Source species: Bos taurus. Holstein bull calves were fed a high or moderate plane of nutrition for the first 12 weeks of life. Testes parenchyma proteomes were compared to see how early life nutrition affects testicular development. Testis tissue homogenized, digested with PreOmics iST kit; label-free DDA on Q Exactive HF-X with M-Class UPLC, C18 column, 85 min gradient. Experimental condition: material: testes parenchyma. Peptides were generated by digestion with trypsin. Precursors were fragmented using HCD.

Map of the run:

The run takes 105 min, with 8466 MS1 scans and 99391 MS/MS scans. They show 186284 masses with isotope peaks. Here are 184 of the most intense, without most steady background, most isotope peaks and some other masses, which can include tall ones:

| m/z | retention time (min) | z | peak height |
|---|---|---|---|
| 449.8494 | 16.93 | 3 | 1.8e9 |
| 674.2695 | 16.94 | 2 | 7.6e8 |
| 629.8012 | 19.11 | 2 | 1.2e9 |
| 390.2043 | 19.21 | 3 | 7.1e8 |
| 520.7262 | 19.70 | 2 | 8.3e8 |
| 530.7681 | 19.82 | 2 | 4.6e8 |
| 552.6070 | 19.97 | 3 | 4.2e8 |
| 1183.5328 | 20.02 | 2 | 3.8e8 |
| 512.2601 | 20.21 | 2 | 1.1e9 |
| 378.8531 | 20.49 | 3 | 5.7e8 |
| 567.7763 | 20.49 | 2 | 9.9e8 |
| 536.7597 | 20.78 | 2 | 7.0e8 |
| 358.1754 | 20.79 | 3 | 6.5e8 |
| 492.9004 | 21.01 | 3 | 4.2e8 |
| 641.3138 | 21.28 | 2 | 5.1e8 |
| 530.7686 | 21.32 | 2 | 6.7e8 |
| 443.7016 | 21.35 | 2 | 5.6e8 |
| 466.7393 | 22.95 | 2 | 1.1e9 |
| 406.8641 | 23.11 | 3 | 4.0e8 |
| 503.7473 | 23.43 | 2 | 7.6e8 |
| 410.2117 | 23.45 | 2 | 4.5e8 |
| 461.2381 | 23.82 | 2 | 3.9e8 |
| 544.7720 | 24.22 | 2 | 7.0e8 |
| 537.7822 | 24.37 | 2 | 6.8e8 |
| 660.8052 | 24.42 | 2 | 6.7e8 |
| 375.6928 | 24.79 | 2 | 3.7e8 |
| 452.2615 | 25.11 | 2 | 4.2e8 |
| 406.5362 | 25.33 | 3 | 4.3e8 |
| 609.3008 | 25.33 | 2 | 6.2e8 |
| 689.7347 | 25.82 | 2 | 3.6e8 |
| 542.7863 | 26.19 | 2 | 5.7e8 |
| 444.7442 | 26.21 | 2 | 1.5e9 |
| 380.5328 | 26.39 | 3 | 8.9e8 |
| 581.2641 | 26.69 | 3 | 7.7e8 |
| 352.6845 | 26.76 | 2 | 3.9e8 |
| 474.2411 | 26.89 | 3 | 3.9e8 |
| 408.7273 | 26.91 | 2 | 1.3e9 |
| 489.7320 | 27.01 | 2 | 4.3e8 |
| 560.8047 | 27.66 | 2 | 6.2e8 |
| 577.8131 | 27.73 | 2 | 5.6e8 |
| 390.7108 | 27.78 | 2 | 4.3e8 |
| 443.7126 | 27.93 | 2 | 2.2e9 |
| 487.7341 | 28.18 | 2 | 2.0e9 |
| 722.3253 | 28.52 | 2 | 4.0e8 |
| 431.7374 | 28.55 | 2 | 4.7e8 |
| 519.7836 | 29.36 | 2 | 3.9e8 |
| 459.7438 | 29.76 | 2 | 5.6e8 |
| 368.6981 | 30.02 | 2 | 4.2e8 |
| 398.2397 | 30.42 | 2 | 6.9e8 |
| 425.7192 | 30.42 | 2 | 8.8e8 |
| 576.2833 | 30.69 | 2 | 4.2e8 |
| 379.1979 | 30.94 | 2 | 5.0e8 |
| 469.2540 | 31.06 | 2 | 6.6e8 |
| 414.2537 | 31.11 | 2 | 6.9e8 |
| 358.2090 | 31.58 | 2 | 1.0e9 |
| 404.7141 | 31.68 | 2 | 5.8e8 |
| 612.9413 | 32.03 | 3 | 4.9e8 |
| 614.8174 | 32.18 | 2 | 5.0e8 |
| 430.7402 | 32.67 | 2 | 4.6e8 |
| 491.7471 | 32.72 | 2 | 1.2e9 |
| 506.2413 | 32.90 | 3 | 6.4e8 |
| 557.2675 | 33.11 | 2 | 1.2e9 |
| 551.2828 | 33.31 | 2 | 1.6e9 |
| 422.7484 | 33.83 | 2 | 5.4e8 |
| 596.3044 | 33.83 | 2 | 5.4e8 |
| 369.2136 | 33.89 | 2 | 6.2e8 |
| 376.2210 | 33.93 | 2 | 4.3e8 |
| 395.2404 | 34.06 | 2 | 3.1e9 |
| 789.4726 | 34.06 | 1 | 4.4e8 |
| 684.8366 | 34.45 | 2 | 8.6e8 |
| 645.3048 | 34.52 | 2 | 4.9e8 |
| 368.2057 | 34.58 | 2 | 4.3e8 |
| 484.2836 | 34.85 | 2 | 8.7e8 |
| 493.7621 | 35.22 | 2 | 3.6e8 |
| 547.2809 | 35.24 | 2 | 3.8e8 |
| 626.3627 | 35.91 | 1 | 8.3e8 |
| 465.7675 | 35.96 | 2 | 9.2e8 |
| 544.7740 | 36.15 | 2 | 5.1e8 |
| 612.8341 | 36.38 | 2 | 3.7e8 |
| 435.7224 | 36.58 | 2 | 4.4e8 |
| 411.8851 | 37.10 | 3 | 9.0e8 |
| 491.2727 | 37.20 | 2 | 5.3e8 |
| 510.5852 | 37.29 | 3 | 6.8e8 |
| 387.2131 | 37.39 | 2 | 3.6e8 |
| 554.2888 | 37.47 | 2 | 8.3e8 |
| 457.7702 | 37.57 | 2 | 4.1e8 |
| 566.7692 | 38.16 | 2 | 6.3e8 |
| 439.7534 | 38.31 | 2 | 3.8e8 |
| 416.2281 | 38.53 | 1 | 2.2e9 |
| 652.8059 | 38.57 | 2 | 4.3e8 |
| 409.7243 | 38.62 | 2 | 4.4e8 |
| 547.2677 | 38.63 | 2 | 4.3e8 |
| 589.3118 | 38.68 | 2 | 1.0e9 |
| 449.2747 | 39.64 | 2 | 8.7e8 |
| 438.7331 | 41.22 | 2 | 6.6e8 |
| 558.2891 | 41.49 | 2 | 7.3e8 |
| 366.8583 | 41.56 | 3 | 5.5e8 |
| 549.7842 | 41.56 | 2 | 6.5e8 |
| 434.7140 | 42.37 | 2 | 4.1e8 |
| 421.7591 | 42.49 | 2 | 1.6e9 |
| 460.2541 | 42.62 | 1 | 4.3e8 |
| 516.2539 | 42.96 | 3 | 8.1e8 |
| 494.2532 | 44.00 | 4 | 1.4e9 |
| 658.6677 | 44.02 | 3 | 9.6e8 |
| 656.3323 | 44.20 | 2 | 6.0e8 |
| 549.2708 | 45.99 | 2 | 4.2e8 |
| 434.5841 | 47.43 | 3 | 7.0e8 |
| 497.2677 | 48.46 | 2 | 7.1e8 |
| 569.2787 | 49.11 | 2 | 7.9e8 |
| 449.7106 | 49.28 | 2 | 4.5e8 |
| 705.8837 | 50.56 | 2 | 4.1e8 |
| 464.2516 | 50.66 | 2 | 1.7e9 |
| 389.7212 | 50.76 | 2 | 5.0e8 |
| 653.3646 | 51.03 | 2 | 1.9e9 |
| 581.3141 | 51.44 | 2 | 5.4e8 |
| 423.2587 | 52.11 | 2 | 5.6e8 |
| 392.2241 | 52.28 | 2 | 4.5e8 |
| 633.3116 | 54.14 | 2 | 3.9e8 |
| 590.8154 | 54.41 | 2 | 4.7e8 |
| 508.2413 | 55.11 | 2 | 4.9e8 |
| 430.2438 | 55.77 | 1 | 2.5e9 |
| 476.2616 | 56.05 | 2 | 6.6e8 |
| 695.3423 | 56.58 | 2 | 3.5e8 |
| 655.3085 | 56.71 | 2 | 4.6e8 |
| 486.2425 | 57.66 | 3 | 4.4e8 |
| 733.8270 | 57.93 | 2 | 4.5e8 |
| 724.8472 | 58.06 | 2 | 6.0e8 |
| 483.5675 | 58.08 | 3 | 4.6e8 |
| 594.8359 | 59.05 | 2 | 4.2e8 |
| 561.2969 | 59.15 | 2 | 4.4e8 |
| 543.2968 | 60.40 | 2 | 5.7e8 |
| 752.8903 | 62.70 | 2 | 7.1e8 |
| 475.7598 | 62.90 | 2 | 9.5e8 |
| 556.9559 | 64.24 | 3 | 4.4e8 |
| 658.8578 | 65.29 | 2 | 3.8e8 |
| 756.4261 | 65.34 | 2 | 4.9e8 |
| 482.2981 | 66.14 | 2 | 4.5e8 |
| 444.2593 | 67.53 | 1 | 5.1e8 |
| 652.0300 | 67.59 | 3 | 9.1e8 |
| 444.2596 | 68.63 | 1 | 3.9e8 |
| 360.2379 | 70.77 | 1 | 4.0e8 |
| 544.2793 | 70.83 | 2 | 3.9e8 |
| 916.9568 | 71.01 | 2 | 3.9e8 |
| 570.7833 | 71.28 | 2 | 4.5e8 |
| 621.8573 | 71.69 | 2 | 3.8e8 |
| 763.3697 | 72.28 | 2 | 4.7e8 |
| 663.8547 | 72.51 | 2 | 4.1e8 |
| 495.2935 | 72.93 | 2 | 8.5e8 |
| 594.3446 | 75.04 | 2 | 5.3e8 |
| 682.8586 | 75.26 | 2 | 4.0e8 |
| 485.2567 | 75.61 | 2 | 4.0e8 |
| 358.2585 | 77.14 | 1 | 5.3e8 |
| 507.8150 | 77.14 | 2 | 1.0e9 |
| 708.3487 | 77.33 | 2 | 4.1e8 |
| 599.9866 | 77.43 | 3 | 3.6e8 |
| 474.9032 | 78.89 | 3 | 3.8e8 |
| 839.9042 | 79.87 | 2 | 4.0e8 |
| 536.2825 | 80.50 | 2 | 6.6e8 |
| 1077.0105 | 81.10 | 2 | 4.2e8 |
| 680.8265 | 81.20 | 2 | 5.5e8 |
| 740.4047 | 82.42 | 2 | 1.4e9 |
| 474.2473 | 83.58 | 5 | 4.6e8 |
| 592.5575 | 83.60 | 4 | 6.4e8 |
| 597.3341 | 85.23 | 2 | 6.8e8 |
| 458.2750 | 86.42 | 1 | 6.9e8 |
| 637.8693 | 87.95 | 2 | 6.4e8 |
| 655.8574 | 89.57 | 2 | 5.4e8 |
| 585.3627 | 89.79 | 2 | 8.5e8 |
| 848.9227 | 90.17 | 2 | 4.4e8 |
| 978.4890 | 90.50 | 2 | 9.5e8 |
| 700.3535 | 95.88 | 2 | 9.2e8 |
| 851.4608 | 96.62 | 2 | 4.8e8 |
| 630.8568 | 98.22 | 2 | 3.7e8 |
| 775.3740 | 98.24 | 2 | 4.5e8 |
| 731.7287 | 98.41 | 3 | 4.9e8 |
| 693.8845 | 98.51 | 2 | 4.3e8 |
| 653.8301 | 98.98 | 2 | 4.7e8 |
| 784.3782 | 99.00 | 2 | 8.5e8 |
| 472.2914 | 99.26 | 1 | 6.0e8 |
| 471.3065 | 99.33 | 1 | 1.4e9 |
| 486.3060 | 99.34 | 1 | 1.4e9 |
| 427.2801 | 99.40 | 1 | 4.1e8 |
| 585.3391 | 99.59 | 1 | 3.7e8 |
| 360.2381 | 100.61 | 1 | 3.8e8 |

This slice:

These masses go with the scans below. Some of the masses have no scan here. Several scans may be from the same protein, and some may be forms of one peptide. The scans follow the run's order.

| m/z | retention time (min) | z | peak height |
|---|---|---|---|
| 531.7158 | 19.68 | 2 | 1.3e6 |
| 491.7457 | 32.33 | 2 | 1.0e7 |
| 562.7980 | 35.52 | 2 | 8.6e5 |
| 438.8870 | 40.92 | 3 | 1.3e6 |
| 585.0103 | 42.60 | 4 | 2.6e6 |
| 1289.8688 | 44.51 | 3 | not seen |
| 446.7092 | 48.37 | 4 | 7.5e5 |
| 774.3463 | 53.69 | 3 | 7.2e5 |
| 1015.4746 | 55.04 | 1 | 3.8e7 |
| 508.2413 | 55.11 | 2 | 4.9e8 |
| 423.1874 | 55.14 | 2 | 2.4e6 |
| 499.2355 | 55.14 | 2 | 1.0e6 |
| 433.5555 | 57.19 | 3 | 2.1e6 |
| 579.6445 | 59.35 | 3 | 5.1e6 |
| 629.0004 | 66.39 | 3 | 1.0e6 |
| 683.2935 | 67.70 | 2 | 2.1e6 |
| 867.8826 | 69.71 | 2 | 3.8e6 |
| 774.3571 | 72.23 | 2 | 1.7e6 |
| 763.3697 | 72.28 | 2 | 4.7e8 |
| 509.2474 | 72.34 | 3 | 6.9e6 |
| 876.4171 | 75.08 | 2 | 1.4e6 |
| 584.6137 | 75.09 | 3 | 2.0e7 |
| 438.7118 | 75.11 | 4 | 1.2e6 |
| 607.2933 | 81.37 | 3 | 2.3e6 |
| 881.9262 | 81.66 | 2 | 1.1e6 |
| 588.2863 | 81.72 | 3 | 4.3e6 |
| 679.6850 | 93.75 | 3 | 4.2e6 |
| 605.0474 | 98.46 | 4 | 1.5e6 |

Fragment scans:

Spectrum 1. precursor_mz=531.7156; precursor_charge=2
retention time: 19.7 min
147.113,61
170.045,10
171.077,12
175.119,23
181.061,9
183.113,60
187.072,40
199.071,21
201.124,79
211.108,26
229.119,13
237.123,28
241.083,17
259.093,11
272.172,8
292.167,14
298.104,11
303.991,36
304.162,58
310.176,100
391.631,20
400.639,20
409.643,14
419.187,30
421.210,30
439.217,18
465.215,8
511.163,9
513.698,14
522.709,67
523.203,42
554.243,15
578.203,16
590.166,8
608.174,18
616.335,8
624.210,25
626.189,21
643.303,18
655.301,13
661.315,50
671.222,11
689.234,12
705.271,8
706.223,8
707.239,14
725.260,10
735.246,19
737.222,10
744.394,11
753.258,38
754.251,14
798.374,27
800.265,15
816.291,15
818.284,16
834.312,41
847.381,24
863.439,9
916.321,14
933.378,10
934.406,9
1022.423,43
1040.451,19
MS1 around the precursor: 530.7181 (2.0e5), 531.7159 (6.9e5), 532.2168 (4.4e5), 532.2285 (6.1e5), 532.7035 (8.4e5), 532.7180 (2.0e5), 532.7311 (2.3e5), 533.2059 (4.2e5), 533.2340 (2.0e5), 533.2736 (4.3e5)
Fragment ions: 310.176 y2, 201.124 a2, 522.709 prec-H2O++, 147.113 y1, 523.203 prec-NH3++, 834.312 y6, 753.258 b6, 421.210 y3-H2O, 211.108 b2-H2O, 624.210 b5, 735.246 b6-H2O, 439.217 y3, 816.291 y6-H2O, 554.243 y4, 292.167 y2-H2O, 916.321 b7, 229.119 b2, 933.378 y7, 725.260 a6, 705.271 y5
Candidate: EVEEDEYK plus a sodium ion in place of a proton (+21.982 Da), site not determined
Match probability: 90%

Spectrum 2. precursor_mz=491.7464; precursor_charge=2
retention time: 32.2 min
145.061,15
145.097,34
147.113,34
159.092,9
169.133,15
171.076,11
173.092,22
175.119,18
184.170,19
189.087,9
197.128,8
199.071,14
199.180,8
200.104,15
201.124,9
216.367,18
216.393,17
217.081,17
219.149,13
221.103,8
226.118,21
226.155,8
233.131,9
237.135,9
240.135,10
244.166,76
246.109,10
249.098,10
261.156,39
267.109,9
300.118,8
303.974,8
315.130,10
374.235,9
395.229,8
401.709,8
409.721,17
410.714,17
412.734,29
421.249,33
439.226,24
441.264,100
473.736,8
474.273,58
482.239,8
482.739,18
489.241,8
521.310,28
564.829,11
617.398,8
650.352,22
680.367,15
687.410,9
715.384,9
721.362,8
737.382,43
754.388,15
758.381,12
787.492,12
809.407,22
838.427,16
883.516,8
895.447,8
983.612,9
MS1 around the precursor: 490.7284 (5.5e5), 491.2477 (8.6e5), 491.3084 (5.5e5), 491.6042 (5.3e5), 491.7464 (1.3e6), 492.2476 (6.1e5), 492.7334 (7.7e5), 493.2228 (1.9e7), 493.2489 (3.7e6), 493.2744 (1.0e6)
Fragment ions: 737.382 y6, 261.156 y2, 147.113 y1, 521.310 y4, 439.226 y8-H2O++, 650.352 y5, 482.739 prec-H2O++, 410.714 y7-H2O++, 838.427 y7, 145.061 b2, 315.130 b4-H2O, 246.109 b3, 374.235 y3, 895.447 y8
Candidate: SGTSEFLNK
Match probability: 99%

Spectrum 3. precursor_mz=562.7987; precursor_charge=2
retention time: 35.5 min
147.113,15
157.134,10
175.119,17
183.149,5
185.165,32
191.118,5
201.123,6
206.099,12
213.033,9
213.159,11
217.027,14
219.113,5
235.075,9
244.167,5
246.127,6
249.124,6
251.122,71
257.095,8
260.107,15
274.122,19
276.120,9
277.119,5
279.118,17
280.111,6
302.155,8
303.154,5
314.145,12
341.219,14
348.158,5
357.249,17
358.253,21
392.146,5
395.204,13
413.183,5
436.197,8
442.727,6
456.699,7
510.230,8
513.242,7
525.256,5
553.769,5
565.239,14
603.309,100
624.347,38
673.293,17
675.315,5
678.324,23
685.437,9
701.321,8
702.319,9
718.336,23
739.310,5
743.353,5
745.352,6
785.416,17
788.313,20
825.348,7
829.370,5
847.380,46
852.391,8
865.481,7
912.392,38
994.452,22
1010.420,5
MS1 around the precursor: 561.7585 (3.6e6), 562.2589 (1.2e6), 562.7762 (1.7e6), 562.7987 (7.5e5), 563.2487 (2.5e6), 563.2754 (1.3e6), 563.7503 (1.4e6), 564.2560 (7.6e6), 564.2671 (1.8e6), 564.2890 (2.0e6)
Fragment ions: 624.347 y6, 678.324 b6-NH3, 175.119 y1, 260.107 b2, 865.481 y8
Candidate: VC[+57.0215]LQPPPASR
Match probability: 90%
Apparently also in the isolation window: MFEDPETTR (2+, m/z 563.25): 279.118 b2, 603.309 y5, 718.336 y6, 847.380 y7, 994.452 y8

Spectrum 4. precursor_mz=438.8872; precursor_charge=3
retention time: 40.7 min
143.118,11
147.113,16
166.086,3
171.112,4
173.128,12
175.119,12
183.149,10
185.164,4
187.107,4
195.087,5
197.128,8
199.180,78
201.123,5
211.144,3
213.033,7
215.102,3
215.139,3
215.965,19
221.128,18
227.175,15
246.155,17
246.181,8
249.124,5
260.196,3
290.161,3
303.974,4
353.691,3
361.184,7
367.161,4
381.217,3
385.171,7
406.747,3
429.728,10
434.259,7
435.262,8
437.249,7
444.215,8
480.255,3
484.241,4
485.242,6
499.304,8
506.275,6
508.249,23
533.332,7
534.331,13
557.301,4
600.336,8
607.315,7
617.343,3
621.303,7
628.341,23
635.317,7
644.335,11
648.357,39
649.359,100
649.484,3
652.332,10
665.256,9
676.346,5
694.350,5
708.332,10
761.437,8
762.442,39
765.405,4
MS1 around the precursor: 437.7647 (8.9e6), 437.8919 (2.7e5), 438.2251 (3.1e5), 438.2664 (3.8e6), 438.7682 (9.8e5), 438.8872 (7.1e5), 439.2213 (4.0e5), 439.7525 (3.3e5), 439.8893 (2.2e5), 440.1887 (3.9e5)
Fragment ions: 508.249 b5, 246.155 y2, 175.119 y1, 644.335 y6-CH4SO, 708.332 y6, 444.215 y4-CH4SO, 621.303 y5, 607.315 b6, 361.184 y3, 694.350 b7, 195.087 b2, 676.346 b7-H2O, 557.301 y5-CH4SO, 480.255 a5, 290.161 b3-H2O
Candidate: HGLEAVSIM[+15.9949]DAR
Match probability: 90%

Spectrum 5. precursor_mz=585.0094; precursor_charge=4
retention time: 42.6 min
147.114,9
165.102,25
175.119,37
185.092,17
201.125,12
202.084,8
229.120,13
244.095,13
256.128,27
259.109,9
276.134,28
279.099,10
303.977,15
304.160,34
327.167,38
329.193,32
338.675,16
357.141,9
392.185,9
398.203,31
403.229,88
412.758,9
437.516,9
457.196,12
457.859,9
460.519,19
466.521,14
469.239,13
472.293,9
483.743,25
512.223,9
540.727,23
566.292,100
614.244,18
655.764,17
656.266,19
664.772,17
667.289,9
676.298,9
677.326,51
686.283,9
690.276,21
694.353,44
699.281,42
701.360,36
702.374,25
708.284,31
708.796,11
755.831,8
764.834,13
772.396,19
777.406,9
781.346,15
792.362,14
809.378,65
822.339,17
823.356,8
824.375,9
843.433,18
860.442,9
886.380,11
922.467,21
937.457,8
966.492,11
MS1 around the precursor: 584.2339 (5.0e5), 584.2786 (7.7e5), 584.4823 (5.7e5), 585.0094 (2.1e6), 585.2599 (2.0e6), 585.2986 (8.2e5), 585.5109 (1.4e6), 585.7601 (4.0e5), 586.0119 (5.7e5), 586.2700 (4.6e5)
Fragment ions: 566.292 y4, 403.229 y3, 809.378 y6, 677.326 y5-NH3, 694.353 y5, 699.281 b12-H2O++, 175.119 y1, 304.160 y2, 708.284 b12++, 276.134 b2, 540.727 b9++, 922.467 y7, 656.266 b11-H2O++ iso1, 614.244 b10++, 655.764 b11-H2O++, 664.772 b11++, 822.339 b14++, 185.092 int. PS, 338.675 y5-H2O++, 781.346 b6, 244.095 int. DQ, 229.120 int. LD, 764.834 b13++, 201.125 int. SL, 886.380 b15++, 259.109 b2-NH3, 755.831 b13-H2O++
Candidate: FQSSHH[+57.0215]PSDM[+15.9949]TSLDQYVER
Match probability: 35%
Not ruled out: FQSSH[+57.0215]HPSDM[+15.9949]TSLDQYVER (prob. 35%)
The site of the modification is ambiguous.

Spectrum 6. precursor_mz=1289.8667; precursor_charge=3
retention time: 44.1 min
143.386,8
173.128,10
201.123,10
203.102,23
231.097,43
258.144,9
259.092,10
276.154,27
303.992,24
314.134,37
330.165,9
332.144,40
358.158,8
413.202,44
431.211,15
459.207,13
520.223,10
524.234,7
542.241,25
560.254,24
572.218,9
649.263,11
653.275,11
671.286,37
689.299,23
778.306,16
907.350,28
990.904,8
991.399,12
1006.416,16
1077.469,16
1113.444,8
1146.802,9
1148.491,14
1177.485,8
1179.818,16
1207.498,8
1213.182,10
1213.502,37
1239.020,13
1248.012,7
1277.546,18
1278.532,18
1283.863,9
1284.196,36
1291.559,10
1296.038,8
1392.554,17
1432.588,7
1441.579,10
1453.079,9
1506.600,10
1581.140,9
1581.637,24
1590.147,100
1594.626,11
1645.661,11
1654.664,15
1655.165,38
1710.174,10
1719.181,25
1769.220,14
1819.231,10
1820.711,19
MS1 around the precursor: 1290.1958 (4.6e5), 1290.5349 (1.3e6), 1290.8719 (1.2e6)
Fragment ions: 1590.147 y28++, 413.202 b4-H2O, 231.097 b2, 332.144 b3, 1655.165 y29++ iso1, 671.286 b6-H2O, 314.134 b3-H2O, 1284.196 prec-NH3+++, 907.350 y7, 276.154 y2, 542.241 b5-H2O, 1719.181 y30++, 1581.637 y28-NH3++, 560.254 b5, 203.102 a2, 689.299 b6, 1277.546 y11, 1392.554 y12, 778.306 y6, 1077.469 y9, 1006.416 y8, 1654.664 y29++, 431.211 b4, 1148.491 y10, 459.207 int. ETVE, 1239.020 y22-H2O++, 991.399 y17++ iso1, 1645.661 y29-H2O++, 1594.626 y14, 649.263 y5, 520.223 y4, 1819.231 y32++, 259.092 int. EE, 201.123 int. TV, 1710.174 y30-H2O++, 1441.579 y25++, 173.128 int. TV-CO, 1283.863 prec-H2O+++, 330.165 int. ETV, 1581.140 y28-H2O++, 258.144 y2-H2O, 1296.038 b23++, 990.904 y17++, 358.158 int. VEE, 1432.588 y25-H2O++, 1248.012 y22++
Candidate: TETVEEPAEEEEAAKEDKEESDDEAAVEEEEDEK
Match probability: 99%

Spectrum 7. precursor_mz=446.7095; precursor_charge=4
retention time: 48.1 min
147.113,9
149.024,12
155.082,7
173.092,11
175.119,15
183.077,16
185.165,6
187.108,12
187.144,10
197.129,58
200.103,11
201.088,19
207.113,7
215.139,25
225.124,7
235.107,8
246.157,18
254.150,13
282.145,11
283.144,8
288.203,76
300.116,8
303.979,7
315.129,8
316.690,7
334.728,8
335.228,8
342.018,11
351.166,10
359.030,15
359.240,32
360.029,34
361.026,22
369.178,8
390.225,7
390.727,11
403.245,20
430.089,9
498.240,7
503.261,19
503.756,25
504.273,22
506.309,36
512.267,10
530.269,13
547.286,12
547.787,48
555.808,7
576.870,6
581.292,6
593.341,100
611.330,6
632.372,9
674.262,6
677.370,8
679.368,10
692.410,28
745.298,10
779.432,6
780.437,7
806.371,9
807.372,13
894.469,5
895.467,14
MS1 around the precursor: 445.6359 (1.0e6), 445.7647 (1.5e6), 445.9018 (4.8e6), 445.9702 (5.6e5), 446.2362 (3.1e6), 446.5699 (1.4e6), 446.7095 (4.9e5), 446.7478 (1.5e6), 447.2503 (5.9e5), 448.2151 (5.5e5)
Fragment ions: 403.245 b3, 147.113 y1
Candidate: RVFITDDFHDM[+15.9949]M[+15.9949]PK
Match probability: 45%

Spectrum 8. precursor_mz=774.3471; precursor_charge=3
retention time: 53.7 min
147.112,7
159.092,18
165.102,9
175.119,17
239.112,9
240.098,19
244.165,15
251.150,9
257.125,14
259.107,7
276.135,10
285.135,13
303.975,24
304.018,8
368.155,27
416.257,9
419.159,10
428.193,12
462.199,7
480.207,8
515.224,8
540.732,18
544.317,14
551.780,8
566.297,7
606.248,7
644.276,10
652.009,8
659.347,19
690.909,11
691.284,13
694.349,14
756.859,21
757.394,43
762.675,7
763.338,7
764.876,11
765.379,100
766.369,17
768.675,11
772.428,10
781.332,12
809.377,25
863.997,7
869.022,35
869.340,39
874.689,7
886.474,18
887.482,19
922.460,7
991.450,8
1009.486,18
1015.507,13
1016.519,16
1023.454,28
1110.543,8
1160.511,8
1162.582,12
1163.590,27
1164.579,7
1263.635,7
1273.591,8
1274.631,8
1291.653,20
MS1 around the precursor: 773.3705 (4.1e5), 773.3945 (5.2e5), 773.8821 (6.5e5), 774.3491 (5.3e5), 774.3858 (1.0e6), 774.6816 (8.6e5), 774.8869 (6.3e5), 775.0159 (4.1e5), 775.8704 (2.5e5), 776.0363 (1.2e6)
Fragment ions: 1023.454 y17++, 809.377 y6, 1009.486 y8, 540.732 b9++, 175.119 y1, 694.349 y5, 691.284 b12-H2O++, 781.332 b6, 768.675 prec-NH3+++, 276.135 b2, 644.276 b5, 1110.543 y9, 606.248 b10++, 259.107 b2-NH3, 566.297 y4, 922.460 y7, 763.338 b6-H2O
Candidate: FQSSH[+57.0215]HPSDMTSLDQYVER
Match probability: 60%
Not ruled out: FQSSHH[+57.0215]PSDMTSLDQYVER (prob. 10%)
The site of the modification is ambiguous.

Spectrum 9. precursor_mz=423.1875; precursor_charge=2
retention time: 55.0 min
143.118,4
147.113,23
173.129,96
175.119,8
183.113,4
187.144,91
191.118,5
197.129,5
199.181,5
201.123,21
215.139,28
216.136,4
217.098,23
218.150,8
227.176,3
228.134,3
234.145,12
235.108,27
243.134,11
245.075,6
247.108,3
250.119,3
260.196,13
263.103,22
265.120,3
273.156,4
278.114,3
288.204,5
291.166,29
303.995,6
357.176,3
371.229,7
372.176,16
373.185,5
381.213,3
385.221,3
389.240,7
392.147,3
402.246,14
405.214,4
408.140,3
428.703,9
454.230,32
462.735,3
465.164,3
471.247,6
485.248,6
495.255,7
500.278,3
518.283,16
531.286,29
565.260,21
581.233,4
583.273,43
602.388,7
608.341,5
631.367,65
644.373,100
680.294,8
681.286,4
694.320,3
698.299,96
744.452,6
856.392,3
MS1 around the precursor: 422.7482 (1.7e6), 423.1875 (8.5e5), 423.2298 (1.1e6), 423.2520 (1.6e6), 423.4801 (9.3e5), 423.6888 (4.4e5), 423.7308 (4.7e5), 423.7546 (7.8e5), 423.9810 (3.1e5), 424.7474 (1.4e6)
Fragment ions: 698.299 y6, 583.273 y5, 454.230 y4, 291.166 y3, 235.108 a2, 147.113 y1, 263.103 b2, 565.260 y5-H2O, 234.145 y2, 680.294 y6-H2O, 216.136 y2-H2O, 273.156 y3-H2O, 465.164 int. DEYG, 392.147 b3, 408.140 int. DEY
Candidate: FDEYGSK
Match probability: 99%

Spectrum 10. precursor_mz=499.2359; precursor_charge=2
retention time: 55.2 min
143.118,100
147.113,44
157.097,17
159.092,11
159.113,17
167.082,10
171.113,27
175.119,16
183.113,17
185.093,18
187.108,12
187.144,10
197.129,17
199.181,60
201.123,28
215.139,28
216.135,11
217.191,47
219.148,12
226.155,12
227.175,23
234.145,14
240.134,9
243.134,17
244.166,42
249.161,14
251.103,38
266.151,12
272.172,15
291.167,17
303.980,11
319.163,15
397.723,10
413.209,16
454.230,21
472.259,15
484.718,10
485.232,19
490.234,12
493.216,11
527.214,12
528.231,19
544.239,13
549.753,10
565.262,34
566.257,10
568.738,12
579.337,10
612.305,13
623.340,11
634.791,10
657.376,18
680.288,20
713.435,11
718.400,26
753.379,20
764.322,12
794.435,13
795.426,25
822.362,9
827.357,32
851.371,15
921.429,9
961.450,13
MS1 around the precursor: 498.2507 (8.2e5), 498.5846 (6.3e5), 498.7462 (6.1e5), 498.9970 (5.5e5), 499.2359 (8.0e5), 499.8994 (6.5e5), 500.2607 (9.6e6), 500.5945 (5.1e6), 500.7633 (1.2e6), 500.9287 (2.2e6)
Against scan 9, the neutral mass is about 152.10 Da heavier. The two peak together, so the shorter may have broken off the longer in the ion source. Shared peaks include scan 9's y1, y2, y3 and y4. Moved by the same mass: scan 9's b3 to 544.239 (b5 here).
Fragment ions: 143.118 a2, 147.113 y1, 565.262 y5, 827.357 y7, 171.113 b2, 454.230 y4, 680.288 y6, 291.167 y3, 234.145 y2, 544.239 b5, 490.234 prec-H2O++, 764.322 b7, 216.135 y2-H2O
Candidate: GLFDE[-18.0106]YGSK
Match probability: 70%
Not ruled out: GLFD[-18.0106]EYGSK (prob. 15%)
The site of the modification is ambiguous.

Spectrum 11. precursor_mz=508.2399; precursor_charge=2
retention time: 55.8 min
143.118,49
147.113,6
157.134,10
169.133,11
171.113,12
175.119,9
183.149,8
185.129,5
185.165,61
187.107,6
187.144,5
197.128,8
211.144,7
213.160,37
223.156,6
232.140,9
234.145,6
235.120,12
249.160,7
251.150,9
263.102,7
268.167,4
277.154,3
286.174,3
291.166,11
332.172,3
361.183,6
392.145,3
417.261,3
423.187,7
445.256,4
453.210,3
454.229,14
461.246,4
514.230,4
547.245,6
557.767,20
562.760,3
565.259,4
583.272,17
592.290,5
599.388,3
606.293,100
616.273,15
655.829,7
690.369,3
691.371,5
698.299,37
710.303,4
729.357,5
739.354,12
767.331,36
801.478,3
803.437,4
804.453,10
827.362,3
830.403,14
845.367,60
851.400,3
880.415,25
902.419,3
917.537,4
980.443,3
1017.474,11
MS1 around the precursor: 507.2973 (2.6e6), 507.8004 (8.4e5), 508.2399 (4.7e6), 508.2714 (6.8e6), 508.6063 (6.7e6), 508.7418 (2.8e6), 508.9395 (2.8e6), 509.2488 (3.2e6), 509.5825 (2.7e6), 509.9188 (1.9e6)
Relative to scan 9, the neutral mass is about 170.10 Da heavier. The peaks in common include scan 9's y1, y2, y3, y4, y5 and y6.
Fragment ions: 845.367 y7, 143.118 a2, 698.299 y6, 583.272 y5, 454.229 y4, 171.113 b2, 291.166 y3, 423.187 y7++, 147.113 y1, 234.145 y2, 565.259 y5-H2O, 827.362 y7-H2O, 392.145 int. FDE
Candidate: GLFDEYGSK
Match probability: 99%
Apparently also in the isolation window: IVVPPHLGYGEEGR (3+, m/z 508.27): 175.119 y1, 213.160 b2, 232.140 y2, 361.183 y3, 547.245 y5, 767.331 y7, 880.415 y8, 1017.474 y9

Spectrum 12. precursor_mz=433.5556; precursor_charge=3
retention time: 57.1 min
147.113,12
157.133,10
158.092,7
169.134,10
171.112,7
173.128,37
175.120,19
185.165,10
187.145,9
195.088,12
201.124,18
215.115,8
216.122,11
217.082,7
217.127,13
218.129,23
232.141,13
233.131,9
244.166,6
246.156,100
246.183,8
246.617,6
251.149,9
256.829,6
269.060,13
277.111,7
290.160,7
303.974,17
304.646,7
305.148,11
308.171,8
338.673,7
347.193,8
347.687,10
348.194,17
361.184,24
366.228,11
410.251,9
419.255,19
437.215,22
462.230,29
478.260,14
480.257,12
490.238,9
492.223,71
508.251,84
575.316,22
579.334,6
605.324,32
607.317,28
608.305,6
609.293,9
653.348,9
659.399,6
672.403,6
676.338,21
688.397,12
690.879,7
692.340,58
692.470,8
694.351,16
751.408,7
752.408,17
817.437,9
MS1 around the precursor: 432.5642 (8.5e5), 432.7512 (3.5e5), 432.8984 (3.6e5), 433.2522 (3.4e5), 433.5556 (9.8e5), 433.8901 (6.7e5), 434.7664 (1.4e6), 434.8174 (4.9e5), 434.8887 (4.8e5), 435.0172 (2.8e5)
Compared with scan 4, the neutral mass is about 15.99 Da lighter. Recurring here: that scan's b2, b5, b6, b7, y1, y2 and y3. Shifted by that mass: scan 4's y6 to 692.340.
Fragment ions: 246.156 y2, 508.251 b5, 492.223 y4, 692.340 y6, 173.128 int. SI-CO, 607.317 b6, 361.184 y3, 437.215 b4, 676.338 b7-H2O, 175.120 y1, 201.124 int. SI, 694.351 b7, 480.257 a5, 195.088 b2, 490.238 b5-H2O, 308.171 b3, 158.092 y1-NH3, 338.673 b7-H2O++, 171.112 int. GL, 290.160 b3-H2O, 246.617 y4++
Candidate: HGLEAVSIMDAR
Match probability: 99%

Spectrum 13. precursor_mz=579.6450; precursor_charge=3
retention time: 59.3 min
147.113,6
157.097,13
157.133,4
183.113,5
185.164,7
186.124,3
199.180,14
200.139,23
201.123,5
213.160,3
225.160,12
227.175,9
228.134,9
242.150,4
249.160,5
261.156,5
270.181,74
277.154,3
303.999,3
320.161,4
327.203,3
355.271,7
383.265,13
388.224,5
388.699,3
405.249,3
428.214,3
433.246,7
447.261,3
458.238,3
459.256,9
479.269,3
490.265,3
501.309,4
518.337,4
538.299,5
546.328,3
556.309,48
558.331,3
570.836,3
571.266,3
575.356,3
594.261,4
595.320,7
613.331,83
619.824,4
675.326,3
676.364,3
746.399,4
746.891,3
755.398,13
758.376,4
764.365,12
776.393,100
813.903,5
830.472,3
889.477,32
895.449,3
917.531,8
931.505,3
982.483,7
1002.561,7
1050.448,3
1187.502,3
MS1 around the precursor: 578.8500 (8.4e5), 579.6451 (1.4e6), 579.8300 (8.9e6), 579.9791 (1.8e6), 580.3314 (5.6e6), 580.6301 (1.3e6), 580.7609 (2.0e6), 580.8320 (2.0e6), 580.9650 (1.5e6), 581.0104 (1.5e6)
Fragment ions: 200.139 a2, 755.398 y14++, 228.134 b2, 982.483 y9, 147.113 y1, 261.156 y2, 746.399 y14-H2O++, 619.824 y11++, 746.891 y14-NH3++, 895.449 y8, 676.364 y12++
Candidate: NLGTIAK[+57.0215]SGTSEFLNK
Match probability: 40%

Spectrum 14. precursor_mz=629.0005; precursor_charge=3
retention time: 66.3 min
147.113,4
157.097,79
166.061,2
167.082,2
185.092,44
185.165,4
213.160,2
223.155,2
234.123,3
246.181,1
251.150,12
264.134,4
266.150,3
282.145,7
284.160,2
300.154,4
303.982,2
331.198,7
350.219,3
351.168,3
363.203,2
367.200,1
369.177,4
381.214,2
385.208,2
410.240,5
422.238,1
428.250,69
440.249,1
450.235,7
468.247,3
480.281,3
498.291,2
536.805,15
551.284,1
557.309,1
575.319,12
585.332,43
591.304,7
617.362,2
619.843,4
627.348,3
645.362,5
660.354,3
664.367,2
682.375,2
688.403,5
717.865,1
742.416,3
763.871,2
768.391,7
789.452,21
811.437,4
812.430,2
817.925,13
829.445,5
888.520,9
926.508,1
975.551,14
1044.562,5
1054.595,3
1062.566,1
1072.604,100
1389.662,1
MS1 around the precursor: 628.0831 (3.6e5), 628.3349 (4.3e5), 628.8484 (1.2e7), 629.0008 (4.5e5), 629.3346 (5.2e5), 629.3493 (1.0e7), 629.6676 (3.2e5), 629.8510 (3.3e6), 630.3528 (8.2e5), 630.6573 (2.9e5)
Fragment ions: 817.925 y15++, 251.150 b2, 591.304 y16+++, 768.391 y14++, 147.113 y1, 350.219 b3, 660.354 y12++, 223.155 a2, 763.871 b14++, 1062.566 y9, 246.181 y2, 717.865 y13++
Candidate: LHVTDTGVGMTREELVK
Match probability: 90%

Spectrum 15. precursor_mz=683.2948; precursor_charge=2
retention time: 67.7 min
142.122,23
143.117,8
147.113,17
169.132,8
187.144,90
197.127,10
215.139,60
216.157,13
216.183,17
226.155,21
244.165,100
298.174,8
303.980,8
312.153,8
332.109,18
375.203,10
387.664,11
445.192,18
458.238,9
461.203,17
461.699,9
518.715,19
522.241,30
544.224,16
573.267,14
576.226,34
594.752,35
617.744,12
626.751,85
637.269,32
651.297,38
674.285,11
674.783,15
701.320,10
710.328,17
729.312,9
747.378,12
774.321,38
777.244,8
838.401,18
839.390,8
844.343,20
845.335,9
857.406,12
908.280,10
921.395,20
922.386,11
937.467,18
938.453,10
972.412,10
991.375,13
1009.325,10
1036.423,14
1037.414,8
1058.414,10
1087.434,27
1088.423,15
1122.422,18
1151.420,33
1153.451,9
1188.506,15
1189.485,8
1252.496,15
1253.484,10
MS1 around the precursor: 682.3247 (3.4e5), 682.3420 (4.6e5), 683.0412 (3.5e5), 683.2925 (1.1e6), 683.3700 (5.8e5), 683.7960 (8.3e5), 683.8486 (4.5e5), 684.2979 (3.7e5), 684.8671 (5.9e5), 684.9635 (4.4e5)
Fragment ions: 244.165 y2, 187.144 a2, 626.751 y10++, 215.139 b2, 774.321 y6, 651.297 prec-CH4SO++, 594.752 y10-CH4SO++, 576.226 y9++, 637.269 y5, 522.241 y4, 226.155 y2-H2O, 921.395 y7, 844.343 b7, 518.715 y8++, 332.109 int. TDD, 445.192 b4, 1122.422 b9, 710.328 y6-CH4SO, 461.203 y7++, 147.113 y1, 1252.496 y10, 674.783 prec-NH3++, 1036.423 y8, 573.267 y5-CH4SO, 991.375 b8, 617.744 y10-H2O++, 674.285 prec-H2O++, 387.664 y6++, 375.203 y3, 701.320 a6, 197.127 b2-H2O, 729.312 b6, 312.153 b3-H2O
Candidate: ITDDFHDM[+15.9949]MPK
Match probability: 95%

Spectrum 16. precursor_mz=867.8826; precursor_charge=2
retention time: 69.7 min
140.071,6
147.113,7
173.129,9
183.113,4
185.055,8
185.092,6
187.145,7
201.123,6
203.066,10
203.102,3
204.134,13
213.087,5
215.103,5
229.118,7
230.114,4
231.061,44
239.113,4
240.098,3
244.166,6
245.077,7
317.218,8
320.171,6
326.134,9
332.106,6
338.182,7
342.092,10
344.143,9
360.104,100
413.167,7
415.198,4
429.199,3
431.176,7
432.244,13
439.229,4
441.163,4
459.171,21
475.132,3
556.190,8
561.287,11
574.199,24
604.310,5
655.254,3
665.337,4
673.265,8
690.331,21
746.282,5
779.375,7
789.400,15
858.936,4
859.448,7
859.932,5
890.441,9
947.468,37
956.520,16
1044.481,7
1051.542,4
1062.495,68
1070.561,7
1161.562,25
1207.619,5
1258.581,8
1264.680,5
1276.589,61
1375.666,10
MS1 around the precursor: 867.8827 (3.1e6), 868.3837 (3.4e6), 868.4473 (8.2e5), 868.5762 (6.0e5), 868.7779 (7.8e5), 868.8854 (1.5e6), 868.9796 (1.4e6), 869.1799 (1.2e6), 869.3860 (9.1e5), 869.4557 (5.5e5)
Fragment ions: 360.104 b3, 1062.495 y10, 1276.589 y12, 231.061 b2, 947.468 y9, 1161.562 y11, 574.199 b5, 690.331 y6, 459.171 b4, 789.400 y7, 432.244 y4, 204.134 y2, 561.287 y5, 1375.666 y13, 203.066 a2, 342.092 b3-H2O, 344.143 int. DEV, 173.129 int. TV-CO, 326.134 int. DEV-H2O, 890.441 y8, 673.265 b6, 317.218 y3, 556.190 b5-H2O, 1258.581 y12-H2O, 245.077 int. DE, 1044.481 y10-H2O, 147.113 y1, 431.176 a4, 229.118 int. EV, 201.123 int. TV, 332.106 a3, 215.103 int. VD, 441.163 b4-H2O, 183.113 int. TV-H2O, 429.199 int. VDVD, 655.254 b6-H2O
Candidate: DDEVDVDGTVEEDLGK
Match probability: 99%

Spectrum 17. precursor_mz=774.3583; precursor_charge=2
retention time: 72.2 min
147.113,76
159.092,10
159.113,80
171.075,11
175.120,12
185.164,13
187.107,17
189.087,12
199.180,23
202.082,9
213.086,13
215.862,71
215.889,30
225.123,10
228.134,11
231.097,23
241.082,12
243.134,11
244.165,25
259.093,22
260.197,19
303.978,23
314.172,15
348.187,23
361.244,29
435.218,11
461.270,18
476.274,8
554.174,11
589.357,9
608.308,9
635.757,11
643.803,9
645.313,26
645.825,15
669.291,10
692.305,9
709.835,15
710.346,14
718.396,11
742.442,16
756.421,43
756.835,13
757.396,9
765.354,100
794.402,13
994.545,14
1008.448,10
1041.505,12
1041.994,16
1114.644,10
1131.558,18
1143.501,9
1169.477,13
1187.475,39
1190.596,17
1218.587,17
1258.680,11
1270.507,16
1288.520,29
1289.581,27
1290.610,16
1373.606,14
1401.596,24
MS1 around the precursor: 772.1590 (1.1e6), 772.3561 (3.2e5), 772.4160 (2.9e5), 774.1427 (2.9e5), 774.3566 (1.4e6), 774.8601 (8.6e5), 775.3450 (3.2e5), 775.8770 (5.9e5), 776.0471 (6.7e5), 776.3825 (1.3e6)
Fragment ions: 765.354 prec-H2O++, 147.113 y1, 1187.475 b10, 361.244 y3, 1288.520 b11, 645.313 y11++, 1401.596 b12, 231.097 a2, 259.093 b2, 260.197 y2, 1131.558 y9, 1218.587 y10, 1270.507 b11-H2O, 709.835 y12++, 1373.606 a12, 994.545 y8, 1169.477 b10-H2O, 241.082 b2-H2O, 718.396 y6, 243.134 int. LE, 554.174 b5, 225.123 int. LE-H2O, 589.357 y5, 476.274 y4
Candidate: EEASDYLELDTIK, carrying a sodium ion in place of a proton (+21.982 Da) at an undetermined site
Match probability: 90%

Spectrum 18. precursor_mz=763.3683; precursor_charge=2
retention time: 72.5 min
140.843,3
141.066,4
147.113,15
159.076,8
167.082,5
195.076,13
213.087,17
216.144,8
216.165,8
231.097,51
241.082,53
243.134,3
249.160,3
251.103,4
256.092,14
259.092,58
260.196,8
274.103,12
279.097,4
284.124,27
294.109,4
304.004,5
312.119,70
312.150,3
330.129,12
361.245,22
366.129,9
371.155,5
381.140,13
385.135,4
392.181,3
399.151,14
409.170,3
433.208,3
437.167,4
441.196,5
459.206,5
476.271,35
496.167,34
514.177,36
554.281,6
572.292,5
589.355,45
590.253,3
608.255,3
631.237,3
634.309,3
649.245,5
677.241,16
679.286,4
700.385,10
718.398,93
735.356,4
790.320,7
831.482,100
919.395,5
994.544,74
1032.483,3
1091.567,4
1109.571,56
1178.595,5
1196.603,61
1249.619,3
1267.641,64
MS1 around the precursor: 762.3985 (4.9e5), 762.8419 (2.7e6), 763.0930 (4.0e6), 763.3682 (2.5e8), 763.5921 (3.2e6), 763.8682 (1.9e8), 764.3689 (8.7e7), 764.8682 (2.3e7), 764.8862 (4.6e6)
Against scan 17, the neutral mass is about 21.98 Da lighter. The peaks in common include that scan's b2, y1, y2, y3, y4, y5, y6 and y8. Shifted by that mass: scan 17's y9 to 1109.571, y10 to 1196.603.
Fragment ions: 831.482 y7, 718.398 y6, 994.544 y8, 312.119 b3-H2O, 1267.641 y11, 1196.603 y10, 259.092 b2, 1109.571 y9, 241.082 b2-H2O, 231.097 a2, 589.355 y5, 514.177 b5-H2O, 476.271 y4, 361.245 y3, 677.241 b6-H2O, 147.113 y1, 399.151 b4-H2O, 256.092 int. ASD-H2O, 330.129 b3, 274.103 int. ASD, 700.385 y6-H2O, 366.129 int. SDY, 260.196 y2, 159.076 int. AS, 790.320 b7-H2O, 1178.595 y10-H2O, 459.206 int. ELDT, 279.097 int. DY, 251.103 int. DY-CO, 1091.567 y9-H2O, 437.167 int. ASDY, 141.066 int. AS-H2O, 243.134 int. LE, 392.181 int. DYL, 1249.619 y11-H2O
Candidate: EEASDYLELDTIK
Match probability: 99%

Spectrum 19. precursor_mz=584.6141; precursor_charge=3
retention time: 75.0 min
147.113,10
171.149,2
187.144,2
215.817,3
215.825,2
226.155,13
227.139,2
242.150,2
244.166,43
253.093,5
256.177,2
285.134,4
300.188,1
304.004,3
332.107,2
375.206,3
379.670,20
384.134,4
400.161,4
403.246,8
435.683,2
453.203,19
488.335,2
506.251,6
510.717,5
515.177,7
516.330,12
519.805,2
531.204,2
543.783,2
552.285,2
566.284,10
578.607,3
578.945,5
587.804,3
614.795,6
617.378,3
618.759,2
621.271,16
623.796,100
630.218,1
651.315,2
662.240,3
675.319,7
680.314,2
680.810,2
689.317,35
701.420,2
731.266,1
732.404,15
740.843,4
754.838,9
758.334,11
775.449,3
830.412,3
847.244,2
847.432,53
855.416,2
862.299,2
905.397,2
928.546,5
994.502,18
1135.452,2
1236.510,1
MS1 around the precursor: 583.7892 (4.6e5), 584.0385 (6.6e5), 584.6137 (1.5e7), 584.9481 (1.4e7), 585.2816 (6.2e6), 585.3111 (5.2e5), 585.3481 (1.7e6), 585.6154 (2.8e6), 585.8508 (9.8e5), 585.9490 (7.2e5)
Against scan 15, this peptide measures about 386.25 Da heavier. Recurring here: that scan's y1, y2 and y3.
Fragment ions: 623.796 b10++, 847.432 b7, 244.166 y2, 689.317 b11++, 379.670 y6++, 453.203 y7++, 994.502 b8, 621.271 y5, 732.404 b6, 226.155 y2-H2O, 516.330 b4, 758.334 y6, 566.284 b9++, 147.113 y1, 754.838 b12++, 403.246 b3, 515.177 int. HDMM, 506.251 y4, 614.795 b10-H2O++, 253.093 int. HD, 510.717 y8++, 578.945 prec-H2O+++ iso1, 285.134 int. FH, 384.134 int. HDM, 400.161 int. DFH, 578.607 prec-H2O+++, 617.378 b5, 375.206 y3, 830.412 b7-NH3, 488.335 a4, 531.204 int. FHDM, 680.810 b11-NH3++, 905.397 y7, 332.107 int. TDD, 227.139 y2-NH3, 680.314 b11-H2O++, 256.177 b2, 1135.452 y9, 618.759 y10++, 300.188 b5-H2O++, 1236.510 y10
Candidate: RVFITDDFHDMMPK
Match probability: 99%

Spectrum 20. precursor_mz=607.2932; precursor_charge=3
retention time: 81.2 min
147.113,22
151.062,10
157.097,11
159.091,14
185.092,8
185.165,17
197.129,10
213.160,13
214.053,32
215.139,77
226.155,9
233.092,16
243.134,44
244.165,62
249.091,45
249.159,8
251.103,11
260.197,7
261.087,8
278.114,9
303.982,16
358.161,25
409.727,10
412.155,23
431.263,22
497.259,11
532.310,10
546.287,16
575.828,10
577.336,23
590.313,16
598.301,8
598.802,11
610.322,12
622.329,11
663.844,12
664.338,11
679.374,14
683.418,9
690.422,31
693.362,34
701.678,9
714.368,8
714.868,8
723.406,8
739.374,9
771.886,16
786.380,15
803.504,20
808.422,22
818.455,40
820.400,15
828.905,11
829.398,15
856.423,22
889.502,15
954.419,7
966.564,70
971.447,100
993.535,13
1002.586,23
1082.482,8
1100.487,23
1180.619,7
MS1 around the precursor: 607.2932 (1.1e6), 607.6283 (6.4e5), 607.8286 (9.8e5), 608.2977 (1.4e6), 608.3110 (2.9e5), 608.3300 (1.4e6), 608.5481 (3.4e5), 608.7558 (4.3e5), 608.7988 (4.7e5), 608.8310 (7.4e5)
Fragment ions: 808.422 y7, 147.113 y1, 590.313 y9++, 771.886 y12++, 820.400 y13-NH3++, 159.091 imm(W), 679.374 y6, 993.535 y8, 663.844 y10++, 828.905 y13++, 532.310 y5, 278.114 b2, 261.087 b2-NH3, 714.868 y11++ iso1, 714.368 y11++, 260.197 y2
Candidate: YNDTFWK[+57.0215]EFGTNIK
Match probability: 90%

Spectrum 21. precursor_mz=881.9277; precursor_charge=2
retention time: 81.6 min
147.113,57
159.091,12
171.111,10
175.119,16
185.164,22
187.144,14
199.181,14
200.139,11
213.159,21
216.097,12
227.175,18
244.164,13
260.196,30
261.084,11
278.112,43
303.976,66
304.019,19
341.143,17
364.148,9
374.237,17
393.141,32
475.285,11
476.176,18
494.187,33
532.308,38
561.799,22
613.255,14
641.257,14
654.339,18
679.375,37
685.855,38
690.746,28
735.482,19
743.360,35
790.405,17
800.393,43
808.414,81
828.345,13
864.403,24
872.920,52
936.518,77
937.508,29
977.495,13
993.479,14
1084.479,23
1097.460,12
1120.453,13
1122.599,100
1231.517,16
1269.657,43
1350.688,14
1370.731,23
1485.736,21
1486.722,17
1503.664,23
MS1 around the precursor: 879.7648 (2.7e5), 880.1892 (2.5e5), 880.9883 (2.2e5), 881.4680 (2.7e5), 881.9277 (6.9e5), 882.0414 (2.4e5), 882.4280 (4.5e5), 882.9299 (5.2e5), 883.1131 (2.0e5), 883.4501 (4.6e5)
Compared with scan 20, the neutral mass is about 57.02 Da lighter. Recurring here: scan 20's b2, y1, y2, y5, y6 and y7. Shifted by that mass, divided by the ion's charge: scan 20's y8 to 936.518, y9++ to 561.799, y11++ to 685.855, y12++ to 743.360, y13++ to 800.393.
Fragment ions: 1122.599 y9, 808.414 y7, 936.518 y8, 147.113 y1, 872.920 prec-H2O++, 278.112 b2, 1269.657 y10, 800.393 y13++, 685.855 y11++, 532.308 y5, 679.375 y6, 743.360 y12++, 494.187 b4, 393.141 b3, 260.196 y2, 1084.479 b8, 1503.664 b12, 1370.731 y11, 561.799 y9++, 1485.736 y12, 476.176 b4-H2O, 374.237 y3, 790.405 y7-H2O, 641.257 b5, 159.091 imm(W), 216.097 int. TN, 475.285 y4, 261.084 b2-NH3, 364.148 int. DTF
Candidate: YNDTFWKEFGTNIK
Match probability: 99%

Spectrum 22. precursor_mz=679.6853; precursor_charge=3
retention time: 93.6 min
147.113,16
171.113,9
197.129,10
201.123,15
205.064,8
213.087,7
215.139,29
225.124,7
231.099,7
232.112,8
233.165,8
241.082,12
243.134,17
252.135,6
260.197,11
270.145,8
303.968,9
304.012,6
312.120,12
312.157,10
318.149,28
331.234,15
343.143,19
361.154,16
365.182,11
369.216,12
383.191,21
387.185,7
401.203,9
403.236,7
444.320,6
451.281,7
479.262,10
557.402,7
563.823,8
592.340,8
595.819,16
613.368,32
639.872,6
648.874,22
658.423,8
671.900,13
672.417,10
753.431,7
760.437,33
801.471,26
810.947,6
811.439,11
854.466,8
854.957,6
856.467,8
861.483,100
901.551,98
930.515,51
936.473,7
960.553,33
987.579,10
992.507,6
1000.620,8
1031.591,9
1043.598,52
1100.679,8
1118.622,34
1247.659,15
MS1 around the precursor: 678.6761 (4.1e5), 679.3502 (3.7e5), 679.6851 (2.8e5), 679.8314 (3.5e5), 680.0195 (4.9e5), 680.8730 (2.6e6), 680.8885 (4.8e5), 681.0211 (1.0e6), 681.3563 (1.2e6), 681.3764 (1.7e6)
Fragment ions: 147.113 y1, 671.900 y11++, 241.082 b2-H2O, 312.120 b3-H2O, 987.579 y8, 1100.679 y9, 854.466 y14++, 658.423 y5, 231.099 a2, 753.431 y12++, 810.947 y13++
Candidate: EEASDYLELDTIK[+57.0215]NLVK
Match probability: 35%

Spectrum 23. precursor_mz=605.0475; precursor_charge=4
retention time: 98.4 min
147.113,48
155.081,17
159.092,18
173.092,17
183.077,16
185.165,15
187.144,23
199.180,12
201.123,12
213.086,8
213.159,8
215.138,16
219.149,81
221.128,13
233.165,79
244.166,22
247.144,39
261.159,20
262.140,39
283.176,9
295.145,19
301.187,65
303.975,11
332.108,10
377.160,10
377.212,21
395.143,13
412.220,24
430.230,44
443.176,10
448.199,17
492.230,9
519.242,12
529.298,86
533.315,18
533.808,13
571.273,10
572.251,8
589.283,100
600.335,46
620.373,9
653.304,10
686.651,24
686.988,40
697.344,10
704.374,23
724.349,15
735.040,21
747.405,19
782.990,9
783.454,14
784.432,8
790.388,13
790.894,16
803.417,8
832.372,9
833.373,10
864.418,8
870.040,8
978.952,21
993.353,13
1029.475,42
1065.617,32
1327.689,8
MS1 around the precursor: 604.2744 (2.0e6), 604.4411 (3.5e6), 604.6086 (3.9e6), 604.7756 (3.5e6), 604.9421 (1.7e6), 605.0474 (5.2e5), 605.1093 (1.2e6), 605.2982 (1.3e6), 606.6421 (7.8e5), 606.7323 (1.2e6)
Fragment ions: 219.149 a2, 147.113 y1, 1029.475 y16++, 686.988 y16+++ iso1, 247.144 b2, 1065.617 y8, 686.651 y16+++, 978.952 y15++, 533.315 y8++, 790.894 y12++ iso1, 724.349 y17+++, 790.388 y12++, 332.108 int. TDD, 620.373 y5, 1327.689 y10
Candidate: VFITDDFHDMMPK[+57.0215]YLNFVK
Match probability: 75%

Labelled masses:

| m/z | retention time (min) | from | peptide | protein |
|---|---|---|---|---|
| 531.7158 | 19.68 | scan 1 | EVEEDEYK + a sodium ion in place of a proton (+21.982 Da) (site open) | HSP90B1 |
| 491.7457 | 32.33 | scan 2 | SGTSEFLNK | HSP90B1 |
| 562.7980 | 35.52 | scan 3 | VC[+57.0215]LQPPPASR | VARS1 |
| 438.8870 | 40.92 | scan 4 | HGLEAVSIM[+15.9949]DAR | VARS1 |
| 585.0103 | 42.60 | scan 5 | FQSSHH[+57.0215]PSDM[+15.9949]TSLDQYVER (only a guess) | HSP90B1, if the peptide is right |
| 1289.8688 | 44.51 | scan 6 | TETVEEPAEEEEAAKEDKEESDDEAAVEEEEDEK | HSP90B1 |
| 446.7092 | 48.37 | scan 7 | RVFITDDFHDM[+15.9949]M[+15.9949]PK (only a guess) | HSP90B1, if the peptide is right |
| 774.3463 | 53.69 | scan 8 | FQSSH[+57.0215]HPSDMTSLDQYVER (uncertain) | HSP90B1, if the peptide is right |
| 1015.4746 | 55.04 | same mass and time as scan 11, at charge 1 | GLFDEYGSK | HSP90B1 |
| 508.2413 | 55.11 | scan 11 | GLFDEYGSK | HSP90B1 |
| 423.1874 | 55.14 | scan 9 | FDEYGSK | HSP90B1 |
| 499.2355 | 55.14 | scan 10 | GLFDE[-18.0106]YGSK (site uncertain) | HSP90B1 |
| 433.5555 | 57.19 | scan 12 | HGLEAVSIMDAR | VARS1 |
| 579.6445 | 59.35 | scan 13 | NLGTIAK[+57.0215]SGTSEFLNK (only a guess) | HSP90B1, if the peptide is right |
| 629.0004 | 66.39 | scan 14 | LHVTDTGVGMTREELVK | HSP90B1 |
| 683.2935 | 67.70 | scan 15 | ITDDFHDM[+15.9949]MPK | HSP90B1 |
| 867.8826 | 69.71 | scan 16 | DDEVDVDGTVEEDLGK | HSP90B1 |
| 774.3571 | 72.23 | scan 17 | EEASDYLELDTIK with a sodium ion in place of a proton (+21.982 Da); the site is not settled | HSP90B1 |
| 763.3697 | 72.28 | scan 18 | EEASDYLELDTIK | HSP90B1 |
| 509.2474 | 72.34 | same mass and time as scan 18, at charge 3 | EEASDYLELDTIK | HSP90B1 |
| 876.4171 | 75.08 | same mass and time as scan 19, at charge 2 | RVFITDDFHDMMPK | HSP90B1 |
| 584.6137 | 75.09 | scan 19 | RVFITDDFHDMMPK | HSP90B1 |
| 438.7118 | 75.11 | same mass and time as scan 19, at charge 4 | RVFITDDFHDMMPK | HSP90B1 |
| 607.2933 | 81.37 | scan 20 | YNDTFWK[+57.0215]EFGTNIK | HSP90B1 |
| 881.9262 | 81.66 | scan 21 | YNDTFWKEFGTNIK | HSP90B1 |
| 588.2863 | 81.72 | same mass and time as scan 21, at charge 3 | YNDTFWKEFGTNIK | HSP90B1 |
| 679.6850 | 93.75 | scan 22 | EEASDYLELDTIK[+57.0215]NLVK (only a guess) | HSP90B1, if the peptide is right |
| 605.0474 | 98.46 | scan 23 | VFITDDFHDMMPK[+57.0215]YLNFVK (uncertain) | HSP90B1, if the peptide is right |

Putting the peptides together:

- Scans 1, 2, 6, 9, 10, 11, 14, 15, 16, 17, 18, 19, 20 and 21: 11 peptides of Endoplasmin (HSP90B1, Q95M18). These scans cover residues 22-37, 145-161, 169-177, 253-265, 286-319, 349-356, 396-404, 415-428 and 480-493 of its 804 residues. Scans 5, 7, 8, 13, 22 and 23 may belong here too.
- Scans 3, 4 and 12: 2 peptides of Valine--tRNA ligase (VARS1, E1BLV6). These scans cover residues 40-49 and 608-619 of its 1265 residues.